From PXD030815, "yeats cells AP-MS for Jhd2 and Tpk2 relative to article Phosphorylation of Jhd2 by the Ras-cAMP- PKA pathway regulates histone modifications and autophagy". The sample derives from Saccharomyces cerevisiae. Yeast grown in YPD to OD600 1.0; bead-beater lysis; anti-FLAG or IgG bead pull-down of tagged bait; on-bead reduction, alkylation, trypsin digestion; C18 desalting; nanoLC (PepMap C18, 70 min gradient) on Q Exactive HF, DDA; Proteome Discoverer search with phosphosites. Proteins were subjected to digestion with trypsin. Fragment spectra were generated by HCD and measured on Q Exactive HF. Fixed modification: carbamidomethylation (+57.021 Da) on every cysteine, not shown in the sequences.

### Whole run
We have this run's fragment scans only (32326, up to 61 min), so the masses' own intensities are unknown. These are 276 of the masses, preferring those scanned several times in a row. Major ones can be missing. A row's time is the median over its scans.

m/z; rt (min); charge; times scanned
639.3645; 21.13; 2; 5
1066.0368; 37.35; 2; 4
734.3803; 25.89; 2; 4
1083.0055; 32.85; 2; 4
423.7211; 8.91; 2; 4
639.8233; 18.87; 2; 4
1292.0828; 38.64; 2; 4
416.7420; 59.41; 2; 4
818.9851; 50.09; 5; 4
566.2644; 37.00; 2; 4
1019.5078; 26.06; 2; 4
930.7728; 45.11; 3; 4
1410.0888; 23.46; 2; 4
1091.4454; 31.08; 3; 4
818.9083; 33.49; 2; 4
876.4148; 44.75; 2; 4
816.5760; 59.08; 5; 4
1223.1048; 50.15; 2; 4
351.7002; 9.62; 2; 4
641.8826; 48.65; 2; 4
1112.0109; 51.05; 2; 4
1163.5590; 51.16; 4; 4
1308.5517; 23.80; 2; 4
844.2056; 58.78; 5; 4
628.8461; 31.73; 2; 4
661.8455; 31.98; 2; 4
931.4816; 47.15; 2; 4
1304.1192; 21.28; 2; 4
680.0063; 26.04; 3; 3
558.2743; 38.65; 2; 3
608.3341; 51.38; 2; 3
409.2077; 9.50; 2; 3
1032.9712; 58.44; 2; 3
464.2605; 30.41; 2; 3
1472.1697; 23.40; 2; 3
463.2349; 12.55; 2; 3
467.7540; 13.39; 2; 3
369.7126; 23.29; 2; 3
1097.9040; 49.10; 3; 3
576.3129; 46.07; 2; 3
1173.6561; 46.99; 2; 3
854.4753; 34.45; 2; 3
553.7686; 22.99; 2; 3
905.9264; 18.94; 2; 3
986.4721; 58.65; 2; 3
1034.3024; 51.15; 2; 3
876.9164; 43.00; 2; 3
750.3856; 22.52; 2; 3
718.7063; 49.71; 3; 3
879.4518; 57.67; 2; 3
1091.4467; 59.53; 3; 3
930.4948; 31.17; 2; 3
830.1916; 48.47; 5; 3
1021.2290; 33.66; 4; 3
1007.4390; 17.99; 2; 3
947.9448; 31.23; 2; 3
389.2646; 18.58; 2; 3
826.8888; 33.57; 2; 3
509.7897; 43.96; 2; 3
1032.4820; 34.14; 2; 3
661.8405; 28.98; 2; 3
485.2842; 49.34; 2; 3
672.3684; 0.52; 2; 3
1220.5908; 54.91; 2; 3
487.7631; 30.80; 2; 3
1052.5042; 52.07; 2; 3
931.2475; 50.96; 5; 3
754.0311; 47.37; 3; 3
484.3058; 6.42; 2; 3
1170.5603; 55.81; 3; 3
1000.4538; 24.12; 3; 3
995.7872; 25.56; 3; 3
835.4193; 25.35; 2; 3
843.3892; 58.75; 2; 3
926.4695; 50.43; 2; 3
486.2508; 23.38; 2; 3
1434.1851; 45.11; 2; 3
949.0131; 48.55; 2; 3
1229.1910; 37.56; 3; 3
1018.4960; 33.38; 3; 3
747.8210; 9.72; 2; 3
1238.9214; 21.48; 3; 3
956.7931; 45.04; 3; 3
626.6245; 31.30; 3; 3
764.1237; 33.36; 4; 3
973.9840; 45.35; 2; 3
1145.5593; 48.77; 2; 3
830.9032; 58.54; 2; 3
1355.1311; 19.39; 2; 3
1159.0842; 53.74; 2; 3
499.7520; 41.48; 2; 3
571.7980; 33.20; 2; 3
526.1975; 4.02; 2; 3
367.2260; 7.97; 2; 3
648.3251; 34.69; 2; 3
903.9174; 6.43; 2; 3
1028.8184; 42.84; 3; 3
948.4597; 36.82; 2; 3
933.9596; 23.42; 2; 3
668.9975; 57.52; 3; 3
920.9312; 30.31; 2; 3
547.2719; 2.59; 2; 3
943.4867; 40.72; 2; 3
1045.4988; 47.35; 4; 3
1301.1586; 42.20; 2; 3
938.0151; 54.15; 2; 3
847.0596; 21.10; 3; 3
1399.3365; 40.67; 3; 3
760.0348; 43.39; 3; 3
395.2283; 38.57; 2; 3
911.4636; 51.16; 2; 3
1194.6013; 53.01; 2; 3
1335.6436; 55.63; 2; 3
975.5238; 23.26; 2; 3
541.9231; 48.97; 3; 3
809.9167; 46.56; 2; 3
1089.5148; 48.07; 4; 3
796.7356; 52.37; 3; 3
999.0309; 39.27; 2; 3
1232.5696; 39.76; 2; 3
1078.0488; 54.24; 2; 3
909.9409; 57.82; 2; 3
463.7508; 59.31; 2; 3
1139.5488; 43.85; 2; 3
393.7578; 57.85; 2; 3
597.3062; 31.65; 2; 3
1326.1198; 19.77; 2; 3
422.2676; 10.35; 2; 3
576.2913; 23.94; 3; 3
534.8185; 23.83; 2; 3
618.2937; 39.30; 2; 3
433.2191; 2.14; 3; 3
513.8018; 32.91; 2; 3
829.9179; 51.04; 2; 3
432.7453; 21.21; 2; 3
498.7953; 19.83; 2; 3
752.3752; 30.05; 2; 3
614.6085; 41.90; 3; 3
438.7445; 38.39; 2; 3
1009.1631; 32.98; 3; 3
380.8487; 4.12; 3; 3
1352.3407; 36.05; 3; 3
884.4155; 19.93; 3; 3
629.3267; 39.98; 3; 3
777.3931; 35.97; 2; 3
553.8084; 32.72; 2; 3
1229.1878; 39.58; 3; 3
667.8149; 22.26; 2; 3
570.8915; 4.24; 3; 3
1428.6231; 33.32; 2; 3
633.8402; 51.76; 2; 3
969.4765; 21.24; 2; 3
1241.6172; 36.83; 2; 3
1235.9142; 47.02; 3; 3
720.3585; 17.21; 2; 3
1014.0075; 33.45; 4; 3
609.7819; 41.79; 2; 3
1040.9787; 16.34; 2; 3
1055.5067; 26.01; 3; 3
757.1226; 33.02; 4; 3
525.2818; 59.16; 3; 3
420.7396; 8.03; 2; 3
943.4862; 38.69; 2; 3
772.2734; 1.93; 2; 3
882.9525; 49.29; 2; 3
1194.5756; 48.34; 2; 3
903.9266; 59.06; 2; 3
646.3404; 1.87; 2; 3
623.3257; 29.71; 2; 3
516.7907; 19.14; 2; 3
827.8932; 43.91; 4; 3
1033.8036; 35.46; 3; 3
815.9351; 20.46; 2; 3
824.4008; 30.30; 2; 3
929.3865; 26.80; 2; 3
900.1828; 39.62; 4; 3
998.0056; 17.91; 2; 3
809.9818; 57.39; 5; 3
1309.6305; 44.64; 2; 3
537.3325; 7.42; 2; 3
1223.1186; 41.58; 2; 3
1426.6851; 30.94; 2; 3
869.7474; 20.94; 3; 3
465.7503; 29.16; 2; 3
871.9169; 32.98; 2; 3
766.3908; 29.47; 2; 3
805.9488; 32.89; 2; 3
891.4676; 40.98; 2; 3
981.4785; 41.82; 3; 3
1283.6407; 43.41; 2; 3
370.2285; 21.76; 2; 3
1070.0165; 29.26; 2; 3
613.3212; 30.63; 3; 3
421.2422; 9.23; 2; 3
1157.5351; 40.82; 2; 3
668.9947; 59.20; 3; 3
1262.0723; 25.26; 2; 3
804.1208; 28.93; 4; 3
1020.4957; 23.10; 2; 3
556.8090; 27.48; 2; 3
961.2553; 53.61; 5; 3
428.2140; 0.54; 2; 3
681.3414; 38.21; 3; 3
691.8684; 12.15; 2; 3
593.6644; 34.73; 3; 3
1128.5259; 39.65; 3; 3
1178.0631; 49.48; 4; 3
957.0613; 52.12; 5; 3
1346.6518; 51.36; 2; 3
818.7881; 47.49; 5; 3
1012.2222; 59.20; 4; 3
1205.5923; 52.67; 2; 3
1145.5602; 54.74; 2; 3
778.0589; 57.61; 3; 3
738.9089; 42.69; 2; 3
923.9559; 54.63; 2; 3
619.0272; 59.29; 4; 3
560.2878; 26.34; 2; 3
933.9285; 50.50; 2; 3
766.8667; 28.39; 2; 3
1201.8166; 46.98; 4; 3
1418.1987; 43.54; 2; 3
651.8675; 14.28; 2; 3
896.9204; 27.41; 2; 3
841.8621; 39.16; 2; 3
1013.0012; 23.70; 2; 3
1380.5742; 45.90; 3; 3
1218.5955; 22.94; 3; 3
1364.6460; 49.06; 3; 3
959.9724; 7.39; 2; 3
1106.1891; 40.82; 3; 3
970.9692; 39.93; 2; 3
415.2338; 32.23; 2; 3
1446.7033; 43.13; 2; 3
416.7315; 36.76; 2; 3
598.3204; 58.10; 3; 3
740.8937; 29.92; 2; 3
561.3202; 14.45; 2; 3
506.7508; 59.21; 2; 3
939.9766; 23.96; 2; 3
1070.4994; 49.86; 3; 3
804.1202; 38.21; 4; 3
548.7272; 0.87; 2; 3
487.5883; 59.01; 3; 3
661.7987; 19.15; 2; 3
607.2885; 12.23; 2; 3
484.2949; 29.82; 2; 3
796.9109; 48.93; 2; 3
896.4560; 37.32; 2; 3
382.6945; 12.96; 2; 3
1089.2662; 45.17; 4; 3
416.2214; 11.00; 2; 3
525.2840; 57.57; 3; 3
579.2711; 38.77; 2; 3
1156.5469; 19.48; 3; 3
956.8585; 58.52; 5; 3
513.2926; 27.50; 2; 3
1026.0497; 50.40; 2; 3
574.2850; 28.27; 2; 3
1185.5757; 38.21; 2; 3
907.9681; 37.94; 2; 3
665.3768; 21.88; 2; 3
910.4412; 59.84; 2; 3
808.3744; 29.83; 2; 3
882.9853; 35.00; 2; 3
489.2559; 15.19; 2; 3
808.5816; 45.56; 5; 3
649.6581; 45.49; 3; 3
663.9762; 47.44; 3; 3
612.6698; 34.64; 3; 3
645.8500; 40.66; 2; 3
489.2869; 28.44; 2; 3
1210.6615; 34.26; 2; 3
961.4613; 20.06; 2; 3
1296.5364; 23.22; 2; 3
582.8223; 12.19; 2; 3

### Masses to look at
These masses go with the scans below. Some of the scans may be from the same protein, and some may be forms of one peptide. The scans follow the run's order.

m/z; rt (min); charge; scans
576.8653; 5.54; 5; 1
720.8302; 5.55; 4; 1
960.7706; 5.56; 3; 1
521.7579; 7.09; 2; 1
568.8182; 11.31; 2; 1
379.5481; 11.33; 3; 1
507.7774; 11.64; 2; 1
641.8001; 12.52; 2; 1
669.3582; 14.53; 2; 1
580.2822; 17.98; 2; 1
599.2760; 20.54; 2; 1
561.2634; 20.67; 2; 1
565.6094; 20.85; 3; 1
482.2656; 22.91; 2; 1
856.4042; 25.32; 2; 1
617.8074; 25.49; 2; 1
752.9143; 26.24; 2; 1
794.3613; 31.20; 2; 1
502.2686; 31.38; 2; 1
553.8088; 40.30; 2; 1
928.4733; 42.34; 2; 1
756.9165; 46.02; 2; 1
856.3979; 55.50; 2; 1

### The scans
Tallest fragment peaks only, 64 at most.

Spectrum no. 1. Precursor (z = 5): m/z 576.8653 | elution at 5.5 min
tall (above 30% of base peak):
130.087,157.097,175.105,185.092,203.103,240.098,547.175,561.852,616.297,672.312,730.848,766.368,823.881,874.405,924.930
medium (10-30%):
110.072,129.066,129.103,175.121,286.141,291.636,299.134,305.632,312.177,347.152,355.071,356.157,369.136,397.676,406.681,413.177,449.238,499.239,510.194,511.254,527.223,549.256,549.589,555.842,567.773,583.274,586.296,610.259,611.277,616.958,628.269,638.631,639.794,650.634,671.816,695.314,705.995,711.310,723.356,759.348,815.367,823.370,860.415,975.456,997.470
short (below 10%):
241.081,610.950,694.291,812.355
Ion assignments: 175.121 y1 +R, 312.177 y2 +H, 449.238 y3 +H, 586.296 y4 +H, 723.356 y5 +H, 860.415 y6 +H, 997.470 y7 +H, 499.239 y7^2, 567.773 y8^2 +H, 616.297 y9^2 +P, 730.848 y11^2 +TQ, 766.368 y12^2 +A, 511.254 y12^3, 823.881 y13^2 +D, 549.589 y13^3, 874.405 y14^2 +T, 583.274 y14^3, 924.930 y15^2 +T, 616.958 y15^3, 975.456 y16^2 +T, 650.634 y16^3, 185.092 b2 +PS, 299.134 b3 +N, 413.177 b4 +N, 527.223 b5 +N, 628.269 b6 +T, 671.816 y10-17^2, 815.367 y13-17^2, 510.194 b5-17, 610.259 b6-18, 711.310 b7-18, 812.355 b8-18, 157.097 a2, 203.103 int(TT), 110.072 H immonium, 672.312 y10-17^2 iso1
Candidate: PSNNNTTTTTTTDATQPHHHHHHHR
How sure: 99%

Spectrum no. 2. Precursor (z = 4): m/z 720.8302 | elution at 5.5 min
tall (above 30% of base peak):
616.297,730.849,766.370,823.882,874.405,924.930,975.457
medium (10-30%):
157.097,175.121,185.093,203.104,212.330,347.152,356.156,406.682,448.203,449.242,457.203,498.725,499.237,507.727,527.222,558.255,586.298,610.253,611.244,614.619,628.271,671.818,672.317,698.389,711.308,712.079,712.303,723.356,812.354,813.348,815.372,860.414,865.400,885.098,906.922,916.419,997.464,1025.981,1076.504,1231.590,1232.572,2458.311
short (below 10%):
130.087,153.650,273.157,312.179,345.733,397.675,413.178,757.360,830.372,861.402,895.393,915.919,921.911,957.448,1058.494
Same neutral mass as scan 1, at another charge and at about the same time. Recurring here: scan 1's y7^2, y9^2, y11^2, y12^2, y13^2, y14^2, y15^2 and y16^2.
Ion assignments: 175.121 y1 +R, 312.179 y2 +H, 449.242 y3 +H, 586.298 y4 +H, 723.356 y5 +H, 860.414 y6 +H, 997.464 y7 +H, 499.237 y7^2, 1231.590 y9 +PH, 616.297 y9^2, 730.849 y11^2 +TQ, 766.370 y12^2 +A, 823.882 y13^2 +D, 874.405 y14^2 +T, 924.930 y15^2 +T, 975.457 y16^2 +T, 1025.981 y17^2 +T, 1076.504 y18^2 +T, 861.402 y22^3, 185.093 b2 +PS, 413.178 b4 +NN, 527.222 b5 +N, 628.271 b6 +T, 830.372 b8 +TT, 671.818 y10-17^2, 757.360 y12-18^2, 815.372 y13-17^2, 865.400 y14-18^2, 915.919 y15-18^2, 916.419 y15-17^2, 610.253 b6-18, 611.244 b6-17, 711.308 b7-18, 812.354 b8-18, 813.348 b8-17, 157.097 a2, 203.104 int(TT), 672.317 y10-17^2 iso1
Candidate: PSNNNTTTTTTTDATQPHHHHHHHR
How sure: 99%

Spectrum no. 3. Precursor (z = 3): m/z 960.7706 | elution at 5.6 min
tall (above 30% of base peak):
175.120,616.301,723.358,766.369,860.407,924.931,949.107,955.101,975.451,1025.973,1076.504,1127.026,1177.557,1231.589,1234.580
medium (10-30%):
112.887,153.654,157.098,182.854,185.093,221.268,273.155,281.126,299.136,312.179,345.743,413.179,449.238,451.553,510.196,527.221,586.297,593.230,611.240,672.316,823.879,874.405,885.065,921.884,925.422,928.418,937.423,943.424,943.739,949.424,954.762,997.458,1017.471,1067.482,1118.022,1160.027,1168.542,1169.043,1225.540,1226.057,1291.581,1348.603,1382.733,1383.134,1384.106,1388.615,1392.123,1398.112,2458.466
The same neutral mass as scan 1, at another charge and at about the same time. Shared peaks include that scan's y5, y6, y9^2, y12^2, y13^2, y14^2, y15^2 and y16^2.
Ion assignments: 175.120 y1 +R, 312.179 y2 +H, 449.238 y3 +H, 586.297 y4 +H, 723.358 y5 +H, 860.407 y6 +H, 1231.589 y9 +PHH, 616.301 y9^2, 766.369 y12^2 +ATQ, 823.879 y13^2 +D, 874.405 y14^2 +T, 924.931 y15^2 +T, 975.451 y16^2 +T, 1025.973 y17^2 +T, 1076.504 y18^2 +T, 1127.026 y19^2 +T, 1177.557 y20^2 +T, 1234.580 y21^2 +N, 1291.581 y22^2 +N, 1348.603 y23^2 +N, 1392.123 y24^2 +S, 928.418 y24^3, 185.093 b2 +PS, 299.136 b3 +N, 413.179 b4 +N, 527.221 b5 +N, 1017.471 y17-17^2, 1067.482 y18-18^2, 1118.022 y19-18^2, 1168.542 y20-18^2, 1169.043 y20-17^2, 1226.057 y21-17^2, 1383.134 y24-18^2, 281.126 b3-18, 510.196 b5-17, 611.240 b6-17, 157.098 a2, 954.762 precursor-18^3, 955.101 precursor-17^3
Candidate: PSNNNTTTTTTTDATQPHHHHHHHR
How sure: 99%

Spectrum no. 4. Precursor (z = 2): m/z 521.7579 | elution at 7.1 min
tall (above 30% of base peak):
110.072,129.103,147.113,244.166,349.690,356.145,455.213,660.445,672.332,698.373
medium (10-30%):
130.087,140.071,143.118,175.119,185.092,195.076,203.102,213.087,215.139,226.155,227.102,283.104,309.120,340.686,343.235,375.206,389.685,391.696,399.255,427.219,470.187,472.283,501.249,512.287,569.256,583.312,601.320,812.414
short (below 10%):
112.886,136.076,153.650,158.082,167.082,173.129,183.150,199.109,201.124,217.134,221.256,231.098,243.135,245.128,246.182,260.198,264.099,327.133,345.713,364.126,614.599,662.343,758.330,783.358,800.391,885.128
Ion assignments: 147.113 y1 +K, 244.166 y2 +P, 343.235 y3 +V, 601.320 y5 +EE, 698.373 y6 +P, 349.690 y6^2, 812.414 y7 +N, 231.098 b2 +ET, 129.103 y1-18, 130.087 y1-17, 226.155 y2-18, 583.312 y5-18, 340.686 y6-18^2, 213.087 b2-18, 327.133 b3-18, 203.102 a2, 356.145 int(PEE), 455.213 int(PEEV), 470.187 int(NPEE)
Candidate: ETNPEEVPK
How sure: 99%

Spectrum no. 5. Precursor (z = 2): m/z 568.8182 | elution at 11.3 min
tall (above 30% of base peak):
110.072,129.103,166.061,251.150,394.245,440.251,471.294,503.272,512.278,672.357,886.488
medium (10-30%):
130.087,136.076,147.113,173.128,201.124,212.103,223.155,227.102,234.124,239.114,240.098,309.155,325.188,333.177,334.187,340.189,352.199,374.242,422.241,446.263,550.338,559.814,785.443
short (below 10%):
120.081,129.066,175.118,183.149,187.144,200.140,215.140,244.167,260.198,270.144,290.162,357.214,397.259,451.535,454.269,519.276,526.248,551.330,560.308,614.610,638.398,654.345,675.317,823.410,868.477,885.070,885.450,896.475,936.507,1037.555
Ion assignments: 147.113 y1 +K, 333.177 y3 +GE, 446.263 y4 +I, 672.357 y6 +PE, 785.443 y7 +I, 886.488 y8 +T, 512.278 y9^2 +H, 251.150 b2 +IH, 352.199 b3 +T, 129.103 y1-18, 130.087 y1-17, 654.345 y6-18, 868.477 y8-18, 503.272 y9-18^2, 334.187 b3-18, 422.241 b8-18^2, 223.155 a2, 559.814 precursor-18^2, 560.308 precursor-17^2, 187.144 int(TI-28), 215.140 int(TI), 227.102 int(PE), 239.114 int(HT), 340.189 int(IPE), 526.248 int(PEIGE), 110.072 H immonium
Candidate: IHTIPEIGEK
How sure: 99%

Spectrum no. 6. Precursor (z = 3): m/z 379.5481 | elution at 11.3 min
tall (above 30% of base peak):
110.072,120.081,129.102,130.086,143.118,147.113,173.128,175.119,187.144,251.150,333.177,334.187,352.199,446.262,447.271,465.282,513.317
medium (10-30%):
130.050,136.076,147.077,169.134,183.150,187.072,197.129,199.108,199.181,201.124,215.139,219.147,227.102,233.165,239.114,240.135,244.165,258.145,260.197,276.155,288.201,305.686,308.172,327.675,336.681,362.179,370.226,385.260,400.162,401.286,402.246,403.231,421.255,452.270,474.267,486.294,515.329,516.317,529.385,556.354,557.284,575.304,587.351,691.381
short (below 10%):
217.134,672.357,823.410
Same neutral mass as scan 5, in a different charge state and at about the same time. Shared peaks include that scan's b2, b3, y1, y3, y4 and y6.
Ion assignments: 147.113 y1 +K, 276.155 y2 +E, 333.177 y3 +G, 446.262 y4 +I, 575.304 y5 +E, 672.357 y6 +P, 336.681 y6^2, 251.150 b2 +IH, 352.199 b3 +T, 465.282 b4 +I, 691.381 b6 +PE, 129.102 y1-18, 130.086 y1-17, 258.145 y2-18, 327.675 y6-18^2, 334.187 b3-18, 447.271 b4-18, 187.072 int(GE), 187.144 int(TI-28), 197.129 int(TI-18), 199.108 int(PE-28), 215.139 int(TI), 227.102 int(PE), 239.114 int(HT), 110.072 H immonium
Candidate: IHTIPEIGEK
How sure: 99%

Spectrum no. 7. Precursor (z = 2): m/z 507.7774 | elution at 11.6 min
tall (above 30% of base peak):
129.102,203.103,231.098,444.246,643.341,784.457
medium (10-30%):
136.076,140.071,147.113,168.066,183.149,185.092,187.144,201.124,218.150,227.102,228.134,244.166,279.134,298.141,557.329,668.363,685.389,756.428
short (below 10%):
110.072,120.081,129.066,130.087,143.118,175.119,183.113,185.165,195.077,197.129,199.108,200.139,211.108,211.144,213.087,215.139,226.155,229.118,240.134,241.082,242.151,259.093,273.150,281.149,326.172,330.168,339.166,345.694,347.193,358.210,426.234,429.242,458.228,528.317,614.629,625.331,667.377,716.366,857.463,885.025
Ion assignments: 147.113 y1 +K, 218.150 y2 +A, 347.193 y3 +E, 444.246 y4 +P, 557.329 y5 +I, 685.389 y6 +Q, 784.457 y7 +V, 231.098 b2 +TE, 330.168 b3 +V, 458.228 b4 +Q, 668.363 b6 +IP, 129.102 y1-18, 130.087 y1-17, 200.139 y2-18, 201.124 y2-17, 426.234 y4-18, 667.377 y6-18, 213.087 b2-18, 203.103 a2, 183.149 int(IP-28), 199.108 int(PE-28), 211.108 int(EV-18), 211.144 int(IP), 227.102 int(PE), 228.134 int(VQ), 229.118 int(EV), 242.151 int(QI), 298.141 int(PEA)
Candidate: TEVQIPEAK
How sure: 99%

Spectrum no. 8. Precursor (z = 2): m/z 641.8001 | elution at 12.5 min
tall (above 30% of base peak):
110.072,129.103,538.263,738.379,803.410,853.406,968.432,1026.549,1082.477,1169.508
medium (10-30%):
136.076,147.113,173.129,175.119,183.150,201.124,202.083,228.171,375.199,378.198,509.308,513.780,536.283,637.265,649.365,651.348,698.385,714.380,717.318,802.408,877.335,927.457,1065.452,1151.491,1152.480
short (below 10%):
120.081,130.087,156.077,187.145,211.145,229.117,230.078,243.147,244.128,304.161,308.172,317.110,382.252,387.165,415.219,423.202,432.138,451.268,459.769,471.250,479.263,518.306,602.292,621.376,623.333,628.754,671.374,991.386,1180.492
Ion assignments: 175.119 y1 +R, 304.161 y2 +E, 375.199 y3 +A, 538.263 y4 +Y, 651.348 y5 +L, 738.379 y6 +S, 853.406 y7 +D, 968.432 y8 +D, 1082.477 y9 +N, 1169.508 y10 +S, 201.124 b2 +IS, 1065.452 y9-17, 1151.491 y10-18, 1152.480 y10-17, 173.129 a2, 202.083 int(SN), 230.078 int(ND), 317.110 int(SND), 432.138 int(SNDD), 136.076 Y immonium
Candidate: ISNDDSLYAER
How sure: 99%

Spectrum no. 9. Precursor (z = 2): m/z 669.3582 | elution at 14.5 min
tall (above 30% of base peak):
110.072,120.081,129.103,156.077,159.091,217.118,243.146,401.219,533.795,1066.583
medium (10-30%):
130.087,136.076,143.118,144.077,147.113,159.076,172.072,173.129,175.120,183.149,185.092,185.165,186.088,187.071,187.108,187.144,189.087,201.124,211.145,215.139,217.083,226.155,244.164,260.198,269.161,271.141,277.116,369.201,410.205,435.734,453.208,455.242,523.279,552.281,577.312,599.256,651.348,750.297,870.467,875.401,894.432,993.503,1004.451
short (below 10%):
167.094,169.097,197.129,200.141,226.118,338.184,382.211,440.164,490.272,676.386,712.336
Ion assignments: 217.118 y2 +PT, 201.124 b2 +SL, 338.184 b3 +H, 453.208 b4 +D, 552.281 b5 +V, 651.348 b6 +V, 894.432 b8 +EN, 993.503 b9 +V, 173.129 a2, 110.072 H immonium
Candidate: SLHDVVENVKPT
How sure: 99%

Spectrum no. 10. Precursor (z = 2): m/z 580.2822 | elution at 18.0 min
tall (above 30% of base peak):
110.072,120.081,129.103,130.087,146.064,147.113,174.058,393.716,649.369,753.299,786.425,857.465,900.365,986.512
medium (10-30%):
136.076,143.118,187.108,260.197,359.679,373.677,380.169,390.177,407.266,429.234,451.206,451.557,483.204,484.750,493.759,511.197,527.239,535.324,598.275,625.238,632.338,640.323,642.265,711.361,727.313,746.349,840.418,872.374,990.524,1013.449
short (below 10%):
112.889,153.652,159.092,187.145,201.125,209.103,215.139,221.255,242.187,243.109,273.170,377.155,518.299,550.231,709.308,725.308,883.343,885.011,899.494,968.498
Ion assignments: 147.113 y1 +K, 260.197 y2 +L, 407.266 y3 +F, 535.324 y4 +Q, 649.369 y5 +N, 786.425 y6 +H, 393.716 y6^2, 857.465 y7 +A, 429.234 y7^2, 986.512 y8 +E, 493.759 y8^2, 174.058 b1 +(ac)-M, 511.197 b4 +EAH, 625.238 b5 +N, 753.299 b6 +Q, 377.155 b6^2, 900.365 b7 +F, 1013.449 b8 +L, 129.103 y1-18, 130.087 y1-17, 242.187 y2-18, 518.299 y4-17, 632.338 y5-17, 968.498 y8-18, 484.750 y8-18^2, 883.343 b7-17, 146.064 a1, 483.204 a4, 725.308 a6, 872.374 a7, 209.103 int(AH), 243.109 int(NQ), 380.169 int(HNQ), 390.177 int(NQF), 451.206 int(AHNQ), 527.239 int(HNQF), 110.072 H immonium, 120.081 F immonium
Candidate: (ac)-MEAHNQFLK
How sure: 99%

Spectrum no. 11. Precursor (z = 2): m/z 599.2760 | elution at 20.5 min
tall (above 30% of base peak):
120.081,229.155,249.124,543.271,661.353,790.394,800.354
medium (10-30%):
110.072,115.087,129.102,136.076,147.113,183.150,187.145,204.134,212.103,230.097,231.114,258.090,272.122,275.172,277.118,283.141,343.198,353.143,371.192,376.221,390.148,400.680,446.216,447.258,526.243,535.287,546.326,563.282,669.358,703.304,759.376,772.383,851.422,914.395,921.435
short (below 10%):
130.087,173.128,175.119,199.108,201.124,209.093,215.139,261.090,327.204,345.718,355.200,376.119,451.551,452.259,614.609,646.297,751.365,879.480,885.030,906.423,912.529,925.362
Ion assignments: 147.113 y1 +K, 204.134 y2 +G, 275.172 y3 +A, 376.221 y4 +T, 447.258 y5 +A, 546.326 y6 +V, 661.353 y7 +D, 790.394 y8 +E, 921.435 y9 +M, 277.118 b2 +EF, 129.102 y1-18, 130.087 y1-17, 772.383 y8-18, 526.243 y10-17^2, 390.148 b3-18, 249.124 a2, 343.198 int(VATA), 376.119 int(MED), 120.081 F immonium
Candidate: EFMEDVATAGK
How sure: 99%

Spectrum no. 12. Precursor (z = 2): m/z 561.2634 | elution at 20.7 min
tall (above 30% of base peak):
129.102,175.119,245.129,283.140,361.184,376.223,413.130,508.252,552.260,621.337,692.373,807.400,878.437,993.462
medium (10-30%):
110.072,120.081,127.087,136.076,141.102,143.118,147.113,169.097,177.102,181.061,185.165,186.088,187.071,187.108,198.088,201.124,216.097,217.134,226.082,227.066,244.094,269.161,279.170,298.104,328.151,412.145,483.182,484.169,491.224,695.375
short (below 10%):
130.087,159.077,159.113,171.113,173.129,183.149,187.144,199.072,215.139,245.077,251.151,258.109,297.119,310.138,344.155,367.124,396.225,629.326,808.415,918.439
Ion assignments: 175.119 y1 +R, 361.184 y3 +GE, 508.252 y4 +F, 621.337 y5 +L, 692.373 y6 +A, 807.400 y7 +D, 878.437 y8 +A, 993.462 y9 +D, 244.094 b2 +QD, 344.155 y3-17, 491.224 y4-17, 226.082 b2-18, 227.066 b2-17, 297.119 b3-18, 298.104 b3-17, 412.145 b4-18, 413.130 b4-17, 483.182 b5-18, 484.169 b5-17, 216.097 a2, 552.260 precursor-18^2, 159.077 int(DA-28), 187.071 int(DA), 258.109 int(ADA), 120.081 F immonium
Candidate: QDADALFGER
How sure: 99%

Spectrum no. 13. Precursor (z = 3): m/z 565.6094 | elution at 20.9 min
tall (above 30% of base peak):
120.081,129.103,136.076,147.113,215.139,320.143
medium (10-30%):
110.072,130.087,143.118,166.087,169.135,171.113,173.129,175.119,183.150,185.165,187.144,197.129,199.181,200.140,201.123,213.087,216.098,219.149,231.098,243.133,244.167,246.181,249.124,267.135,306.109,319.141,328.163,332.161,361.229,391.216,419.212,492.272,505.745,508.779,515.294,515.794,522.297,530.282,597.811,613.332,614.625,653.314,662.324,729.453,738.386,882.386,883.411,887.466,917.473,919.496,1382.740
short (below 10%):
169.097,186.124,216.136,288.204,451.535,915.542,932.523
Ion assignments: 147.113 y1 +K, 882.386 y7, 505.745 y8^2 +K, 597.811 y10^2 +LA, 662.324 y11^2 +E, 129.103 y1-18, 130.087 y1-17, 653.314 y11-18^2, 231.098 a2, 120.081 F immonium
Candidate: EEIELAKDTEDFQK
How sure: 75%

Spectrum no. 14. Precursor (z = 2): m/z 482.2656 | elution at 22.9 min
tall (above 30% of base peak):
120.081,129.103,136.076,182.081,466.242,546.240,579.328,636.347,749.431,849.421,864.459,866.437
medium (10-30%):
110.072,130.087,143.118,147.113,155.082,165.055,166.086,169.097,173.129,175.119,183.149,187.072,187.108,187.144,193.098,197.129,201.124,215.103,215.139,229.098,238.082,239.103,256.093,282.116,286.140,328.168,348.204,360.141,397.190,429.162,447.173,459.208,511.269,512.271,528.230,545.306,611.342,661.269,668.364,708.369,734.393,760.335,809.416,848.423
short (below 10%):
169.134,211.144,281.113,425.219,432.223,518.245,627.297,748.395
Ion assignments: 175.119 y1 +R, 466.242 y4 +GAY, 579.328 y5 +I, 636.347 y6 +G, 749.431 y7 +L, 864.459 y8 +D, 215.103 b2 +VD, 187.108 a2, 286.140 int(DLG), 136.076 Y immonium
Candidate: VDLGIGAYR
How sure: 99%

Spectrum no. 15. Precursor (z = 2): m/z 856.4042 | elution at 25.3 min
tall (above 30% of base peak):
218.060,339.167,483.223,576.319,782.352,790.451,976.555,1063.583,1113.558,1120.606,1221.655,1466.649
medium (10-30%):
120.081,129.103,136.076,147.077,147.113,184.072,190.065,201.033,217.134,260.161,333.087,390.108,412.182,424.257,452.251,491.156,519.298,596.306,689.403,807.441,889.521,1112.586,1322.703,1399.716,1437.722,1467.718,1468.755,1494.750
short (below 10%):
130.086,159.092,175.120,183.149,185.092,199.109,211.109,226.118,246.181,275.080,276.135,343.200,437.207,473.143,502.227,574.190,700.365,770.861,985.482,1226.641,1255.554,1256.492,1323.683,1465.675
Ion assignments: 147.113 y1 +K, 246.181 y2 +V, 519.298 y4 +CL, 576.319 y5 +G, 689.403 y6 +L, 790.451 y7 +T, 889.521 y8 +V, 976.555 y9 +S, 1063.583 y10 +S, 1120.606 y11 +G, 1221.655 y12 +T, 1322.703 y13 +T, 1437.722 y14 +D, 1494.750 y15 +G, 218.060 b2 +GC, 275.080 b3 +G, 390.108 b4 +D, 491.156 b5 +T, 129.103 y1-18, 130.086 y1-17, 473.143 b5-18, 574.190 b6-18, 190.065 a2, 333.087 int(CGD)
Candidate: GCGDTTGSSVTLGCLVK
How sure: 99%

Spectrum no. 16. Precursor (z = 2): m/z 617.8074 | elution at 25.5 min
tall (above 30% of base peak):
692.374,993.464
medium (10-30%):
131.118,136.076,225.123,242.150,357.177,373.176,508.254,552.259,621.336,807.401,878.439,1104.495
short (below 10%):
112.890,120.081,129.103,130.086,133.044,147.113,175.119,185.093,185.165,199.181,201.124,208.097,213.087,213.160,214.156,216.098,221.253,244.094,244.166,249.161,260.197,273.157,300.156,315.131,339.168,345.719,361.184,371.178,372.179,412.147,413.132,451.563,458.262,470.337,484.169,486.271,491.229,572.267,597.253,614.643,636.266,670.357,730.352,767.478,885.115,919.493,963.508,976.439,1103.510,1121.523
Against scan 12, this peptide measures about 113.09 Da heavier. Recurring here: scan 12's y1, y3, y4, y5, y6, y7, y8 and y9. Shifted by that mass: scan 12's b2 to 357.177 (b3 here).
Ion assignments: 175.119 y1 +R, 361.184 y3 +GE, 508.254 y4 +F, 621.336 y5 +L, 692.374 y6 +A, 807.401 y7 +D, 878.439 y8 +A, 993.464 y9 +D, 1121.523 y10 +Q, 242.150 b2 +IQ, 357.177 b3 +D, 491.229 y4-17, 976.439 y9-17, 1103.510 y10-18, 1104.495 y10-17, 552.259 y10-18^2, 225.123 b2-17, 339.168 b3-18, 597.253 b6-17, 214.156 a2, 216.098 int(QD-28), 244.094 int(QD), 300.156 int(DAL), 315.131 int(QDA), 120.081 F immonium
Candidate: IQDADALFGER
How sure: 99%

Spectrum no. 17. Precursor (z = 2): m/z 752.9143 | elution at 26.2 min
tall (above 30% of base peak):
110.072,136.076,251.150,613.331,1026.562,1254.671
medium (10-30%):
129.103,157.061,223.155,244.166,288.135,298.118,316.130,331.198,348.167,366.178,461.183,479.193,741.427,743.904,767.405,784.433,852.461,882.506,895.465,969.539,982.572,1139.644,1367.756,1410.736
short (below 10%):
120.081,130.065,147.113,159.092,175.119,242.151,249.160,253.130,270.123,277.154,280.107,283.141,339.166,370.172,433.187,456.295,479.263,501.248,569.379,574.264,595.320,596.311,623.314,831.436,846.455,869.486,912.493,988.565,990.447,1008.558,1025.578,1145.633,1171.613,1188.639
Ion assignments: 175.119 y1 +R, 456.295 y4 +PIA, 569.379 y5 +L, 882.506 y8 +PSE, 969.539 y9 +S, 1026.562 y10 +G, 1139.644 y11 +L, 1254.671 y12 +D, 1367.756 y13 +L, 251.150 b2 +HL, 366.178 b3 +D, 479.263 b4 +L, 623.314 b6 +GS, 1008.558 y10-18, 348.167 b3-18, 223.155 a2, 595.320 a6, 743.904 precursor-18^2, 110.072 H immonium
Candidate: HLDLGSPSELPIAR
How sure: 90%

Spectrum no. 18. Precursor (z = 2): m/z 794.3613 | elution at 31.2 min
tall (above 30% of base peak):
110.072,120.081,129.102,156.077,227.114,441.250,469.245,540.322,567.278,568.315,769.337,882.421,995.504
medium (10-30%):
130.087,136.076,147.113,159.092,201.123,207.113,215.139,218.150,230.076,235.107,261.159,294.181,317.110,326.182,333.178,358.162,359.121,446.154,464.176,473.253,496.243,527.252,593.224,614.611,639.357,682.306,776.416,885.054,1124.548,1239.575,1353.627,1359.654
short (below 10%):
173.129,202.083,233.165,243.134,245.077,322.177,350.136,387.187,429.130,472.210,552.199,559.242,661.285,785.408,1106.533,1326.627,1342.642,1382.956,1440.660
Ion assignments: 147.113 y1 +K, 218.150 y2 +A, 333.178 y3 +D, 496.243 y4 +Y, 567.278 y5 +A, 682.306 y6 +D, 769.337 y7 +S, 882.421 y8 +L, 995.504 y9 +L, 1124.548 y10 +E, 1239.575 y11 +D, 1353.627 y12 +N, 1440.660 y13 +S, 235.107 b2 +FS, 464.176 b4 +ND, 593.224 b5 +E, 129.102 y1-18, 130.087 y1-17, 201.123 y2-17, 1106.533 y10-18, 207.113 a2, 202.083 int(SN), 215.139 int(EL-28), 230.076 int(ND), 243.134 int(EL), 245.077 int(DE), 317.110 int(SND), 350.136 int(DAY), 358.162 int(DEL), 359.121 int(NDE), 387.187 int(LSDA), 446.154 int(SNDE), 120.081 F immonium, 136.076 Y immonium
Candidate: FSNDELLSDAYDAK
How sure: 99%

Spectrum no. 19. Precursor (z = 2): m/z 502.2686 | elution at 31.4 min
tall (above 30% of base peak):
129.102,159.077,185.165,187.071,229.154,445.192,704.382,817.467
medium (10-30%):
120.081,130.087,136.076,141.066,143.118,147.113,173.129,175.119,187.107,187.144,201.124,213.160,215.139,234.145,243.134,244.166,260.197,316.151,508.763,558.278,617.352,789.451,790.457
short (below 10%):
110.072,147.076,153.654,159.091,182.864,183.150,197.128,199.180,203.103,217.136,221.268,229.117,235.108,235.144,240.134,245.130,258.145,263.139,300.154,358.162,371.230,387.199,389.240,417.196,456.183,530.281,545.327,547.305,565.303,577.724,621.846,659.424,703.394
Ion assignments: 147.113 y1 +K, 260.197 y2 +I, 389.240 y3 +E, 617.352 y5 +DL, 704.382 y6 +S, 817.467 y7 +L, 187.071 b2 +DA, 300.154 b3 +L, 129.102 y1-18, 130.087 y1-17, 371.230 y3-18, 159.077 a2, 316.151 int(LSD), 358.162 int(DLE), 445.192 int(SDLE)
Candidate: DALSDLEIK
How sure: 99%

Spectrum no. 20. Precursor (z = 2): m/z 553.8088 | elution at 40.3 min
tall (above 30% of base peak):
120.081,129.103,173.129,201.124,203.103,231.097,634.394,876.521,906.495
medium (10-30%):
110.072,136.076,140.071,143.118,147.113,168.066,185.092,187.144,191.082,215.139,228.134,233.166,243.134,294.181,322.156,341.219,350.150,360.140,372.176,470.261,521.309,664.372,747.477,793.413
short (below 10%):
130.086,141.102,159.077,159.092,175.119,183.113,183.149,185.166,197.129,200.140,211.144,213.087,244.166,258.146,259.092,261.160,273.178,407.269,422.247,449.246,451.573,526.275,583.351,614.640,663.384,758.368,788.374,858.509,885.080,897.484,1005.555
Ion assignments: 147.113 y1 +K, 294.181 y2 +F, 407.269 y3 +I, 521.309 y4 +N, 261.160 y4^2, 634.394 y5 +L, 747.477 y6 +I, 876.521 y7 +E, 1005.555 y8 +E, 231.097 b2 +TE, 360.140 b3 +E, 129.103 y1-18, 130.086 y1-17, 858.509 y7-18, 213.087 b2-18, 203.103 a2, 200.140 int(LN-28), 215.139 int(EI-28), 228.134 int(LN), 243.134 int(EI), 259.092 int(EE), 341.219 int(ILN), 372.176 int(EEI), 470.261 int(EILN), 120.081 F immonium
Candidate: TEEILNIFK
How sure: 99%

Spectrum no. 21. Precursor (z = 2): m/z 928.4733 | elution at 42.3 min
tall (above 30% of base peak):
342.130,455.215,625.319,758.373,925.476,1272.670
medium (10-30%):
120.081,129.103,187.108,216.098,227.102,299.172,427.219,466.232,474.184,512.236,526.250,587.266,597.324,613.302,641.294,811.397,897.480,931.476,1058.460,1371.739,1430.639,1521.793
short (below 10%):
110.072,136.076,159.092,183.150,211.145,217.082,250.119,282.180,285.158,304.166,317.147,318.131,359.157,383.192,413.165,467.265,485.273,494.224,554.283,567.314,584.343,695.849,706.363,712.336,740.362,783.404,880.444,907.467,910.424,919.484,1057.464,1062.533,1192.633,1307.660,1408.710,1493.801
Ion assignments: 931.476 y9, 925.476 b9, 1192.633 b12 +PGL, 1307.660 b13 +D, 1408.710 b14 +T, 1521.793 b15 +I, 216.098 y2-18, 217.082 y2-17, 317.147 y3-18, 318.131 y3-17, 907.467 b9-18, 695.849 b14-18^2, 897.480 a9, 1493.801 a15
Candidate: EGDSRPGLLPGLDTITNT
How sure: 90%

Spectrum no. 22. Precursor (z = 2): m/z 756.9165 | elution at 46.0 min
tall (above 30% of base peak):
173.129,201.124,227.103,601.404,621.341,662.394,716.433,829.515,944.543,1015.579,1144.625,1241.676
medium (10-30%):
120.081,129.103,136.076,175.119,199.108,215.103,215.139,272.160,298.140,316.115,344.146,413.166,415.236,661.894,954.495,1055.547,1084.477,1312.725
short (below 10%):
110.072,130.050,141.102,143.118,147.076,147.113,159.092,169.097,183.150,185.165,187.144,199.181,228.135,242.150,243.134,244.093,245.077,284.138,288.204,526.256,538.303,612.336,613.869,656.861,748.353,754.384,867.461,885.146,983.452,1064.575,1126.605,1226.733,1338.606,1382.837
Ion assignments: 175.119 y1 +R, 288.204 y2 +I, 601.404 y5 +SLI, 716.433 y6 +D, 829.515 y7 +L, 944.543 y8 +D, 1015.579 y9 +A, 1144.625 y10 +E, 1241.676 y11 +P, 621.341 y11^2, 1312.725 y12 +A, 656.861 y12^2, 201.124 b2 +SL, 272.160 b3 +A, 1126.605 y10-18, 612.336 y11-18^2, 173.129 a2, 141.102 int(AP-28), 169.097 int(AP), 199.108 int(PE-28), 227.103 int(PE), 298.140 int(APE), 316.115 int(EAD), 344.146 int(DLD), 413.166 int(PEAD)
Candidate: SLAPEADLDSLIIR
How sure: 99%

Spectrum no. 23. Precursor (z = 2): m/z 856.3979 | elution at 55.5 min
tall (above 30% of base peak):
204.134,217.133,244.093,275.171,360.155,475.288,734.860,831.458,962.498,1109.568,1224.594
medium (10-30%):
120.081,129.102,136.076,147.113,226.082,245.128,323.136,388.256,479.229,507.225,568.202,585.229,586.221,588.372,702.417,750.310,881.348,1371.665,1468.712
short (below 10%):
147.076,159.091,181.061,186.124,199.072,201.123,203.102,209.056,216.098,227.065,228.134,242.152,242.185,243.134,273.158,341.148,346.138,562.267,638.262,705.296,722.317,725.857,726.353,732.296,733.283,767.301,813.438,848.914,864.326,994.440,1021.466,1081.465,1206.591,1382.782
Ion assignments: 147.113 y1 +K, 204.134 y2 +G, 275.171 y3 +A, 388.256 y4 +L, 475.288 y5 +S, 588.372 y6 +I, 702.417 y7 +N, 831.458 y8 +E, 962.498 y9 +M, 1109.568 y10 +F, 1224.594 y11 +D, 1371.665 y12 +F, 1468.712 y13 +P, 734.860 y13^2, 244.093 b2 +EN, 341.148 b3 +P, 750.310 b6 +FDF, 881.348 b7 +M, 129.102 y1-18, 186.124 y2-18, 1206.591 y11-18, 725.857 y13-18^2, 726.353 y13-17^2, 226.082 b2-18, 227.065 b2-17, 323.136 b3-18, 585.229 b5-18, 586.221 b5-17, 732.296 b6-18, 733.283 b6-17, 864.326 b7-17, 216.098 a2, 722.317 a6, 201.123 int(IS), 217.133 int(PF-28), 228.134 int(NI), 242.152 int(LAG), 245.128 int(PF), 360.155 int(PFD), 507.225 int(PFDF), 638.262 int(PFDFM), 120.081 F immonium
Candidate: ENPFDFMENISLAGK
How sure: 90%

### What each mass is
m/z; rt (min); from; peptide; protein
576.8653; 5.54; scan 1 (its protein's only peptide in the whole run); PSNNNTTTTTTTDATQPHHHHHHHR; IST2 (rests on one peptide)
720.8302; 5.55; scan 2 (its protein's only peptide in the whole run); PSNNNTTTTTTTDATQPHHHHHHHR; IST2 (rests on one peptide)
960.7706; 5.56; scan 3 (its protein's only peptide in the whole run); PSNNNTTTTTTTDATQPHHHHHHHR; IST2 (rests on one peptide)
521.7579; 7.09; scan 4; ETNPEEVPK; TMA19
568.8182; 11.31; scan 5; IHTIPEIGEK; RNR2
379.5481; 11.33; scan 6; IHTIPEIGEK; RNR2
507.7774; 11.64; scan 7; TEVQIPEAK; RNR2
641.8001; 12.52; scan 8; ISNDDSLYAER; RNR4
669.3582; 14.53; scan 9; SLHDVVENVKPT; MAE1
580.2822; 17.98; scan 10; (ac)-MEAHNQFLK; RNR4
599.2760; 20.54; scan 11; EFMEDVATAGK; RNR4
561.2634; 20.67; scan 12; QDADALFGER; RNR2
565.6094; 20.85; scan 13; EEIELAKDTEDFQK (uncertain); RNR4, if the peptide is right
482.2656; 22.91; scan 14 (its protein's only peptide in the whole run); VDLGIGAYR; AAT2 (rests on one peptide)
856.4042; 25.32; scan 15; GCGDTTGSSVTLGCLVK; -
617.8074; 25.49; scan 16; IQDADALFGER; RNR2
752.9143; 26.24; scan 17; HLDLGSPSELPIAR; ARO9
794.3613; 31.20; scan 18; FSNDELLSDAYDAK; TMA19
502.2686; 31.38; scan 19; DALSDLEIK; RNR2
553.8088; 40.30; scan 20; TEEILNIFK; RPO21
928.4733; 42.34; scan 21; EGDSRPGLLPGLDTITNT; MAE1
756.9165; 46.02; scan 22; SLAPEADLDSLIIR; RPT3
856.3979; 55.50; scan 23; ENPFDFMENISLAGK; RNR2

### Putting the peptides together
- Scans 4 and 18: 2 peptides of Translationally-controlled tumor protein homolog (TMA19, P35691). These scans cover residues 8-21 and 100-108 of its 167 residues.
- Scans 5, 6, 7, 12, 16, 19 and 23: 6 peptides of Ribonucleoside-diphosphate reductase small chain 1 (RNR2, P09938). These scans cover residues 12-20, 158-166, 204-213, 221-231 and 351-365 of its 399 residues.
- Scans 8, 10 and 11: 3 peptides of Ribonucleoside-diphosphate reductase small chain 2 (RNR4, P49723). These scans cover residues 1-9, 168-178 and 302-312 of its 345 residues. Scan 13 may belong here too.
- Scans 9 and 21: 2 peptides of NAD-dependent malic enzyme, mitochondrial (MAE1, P36013). These scans cover residues 454-465 and 579-596 of its 669 residues.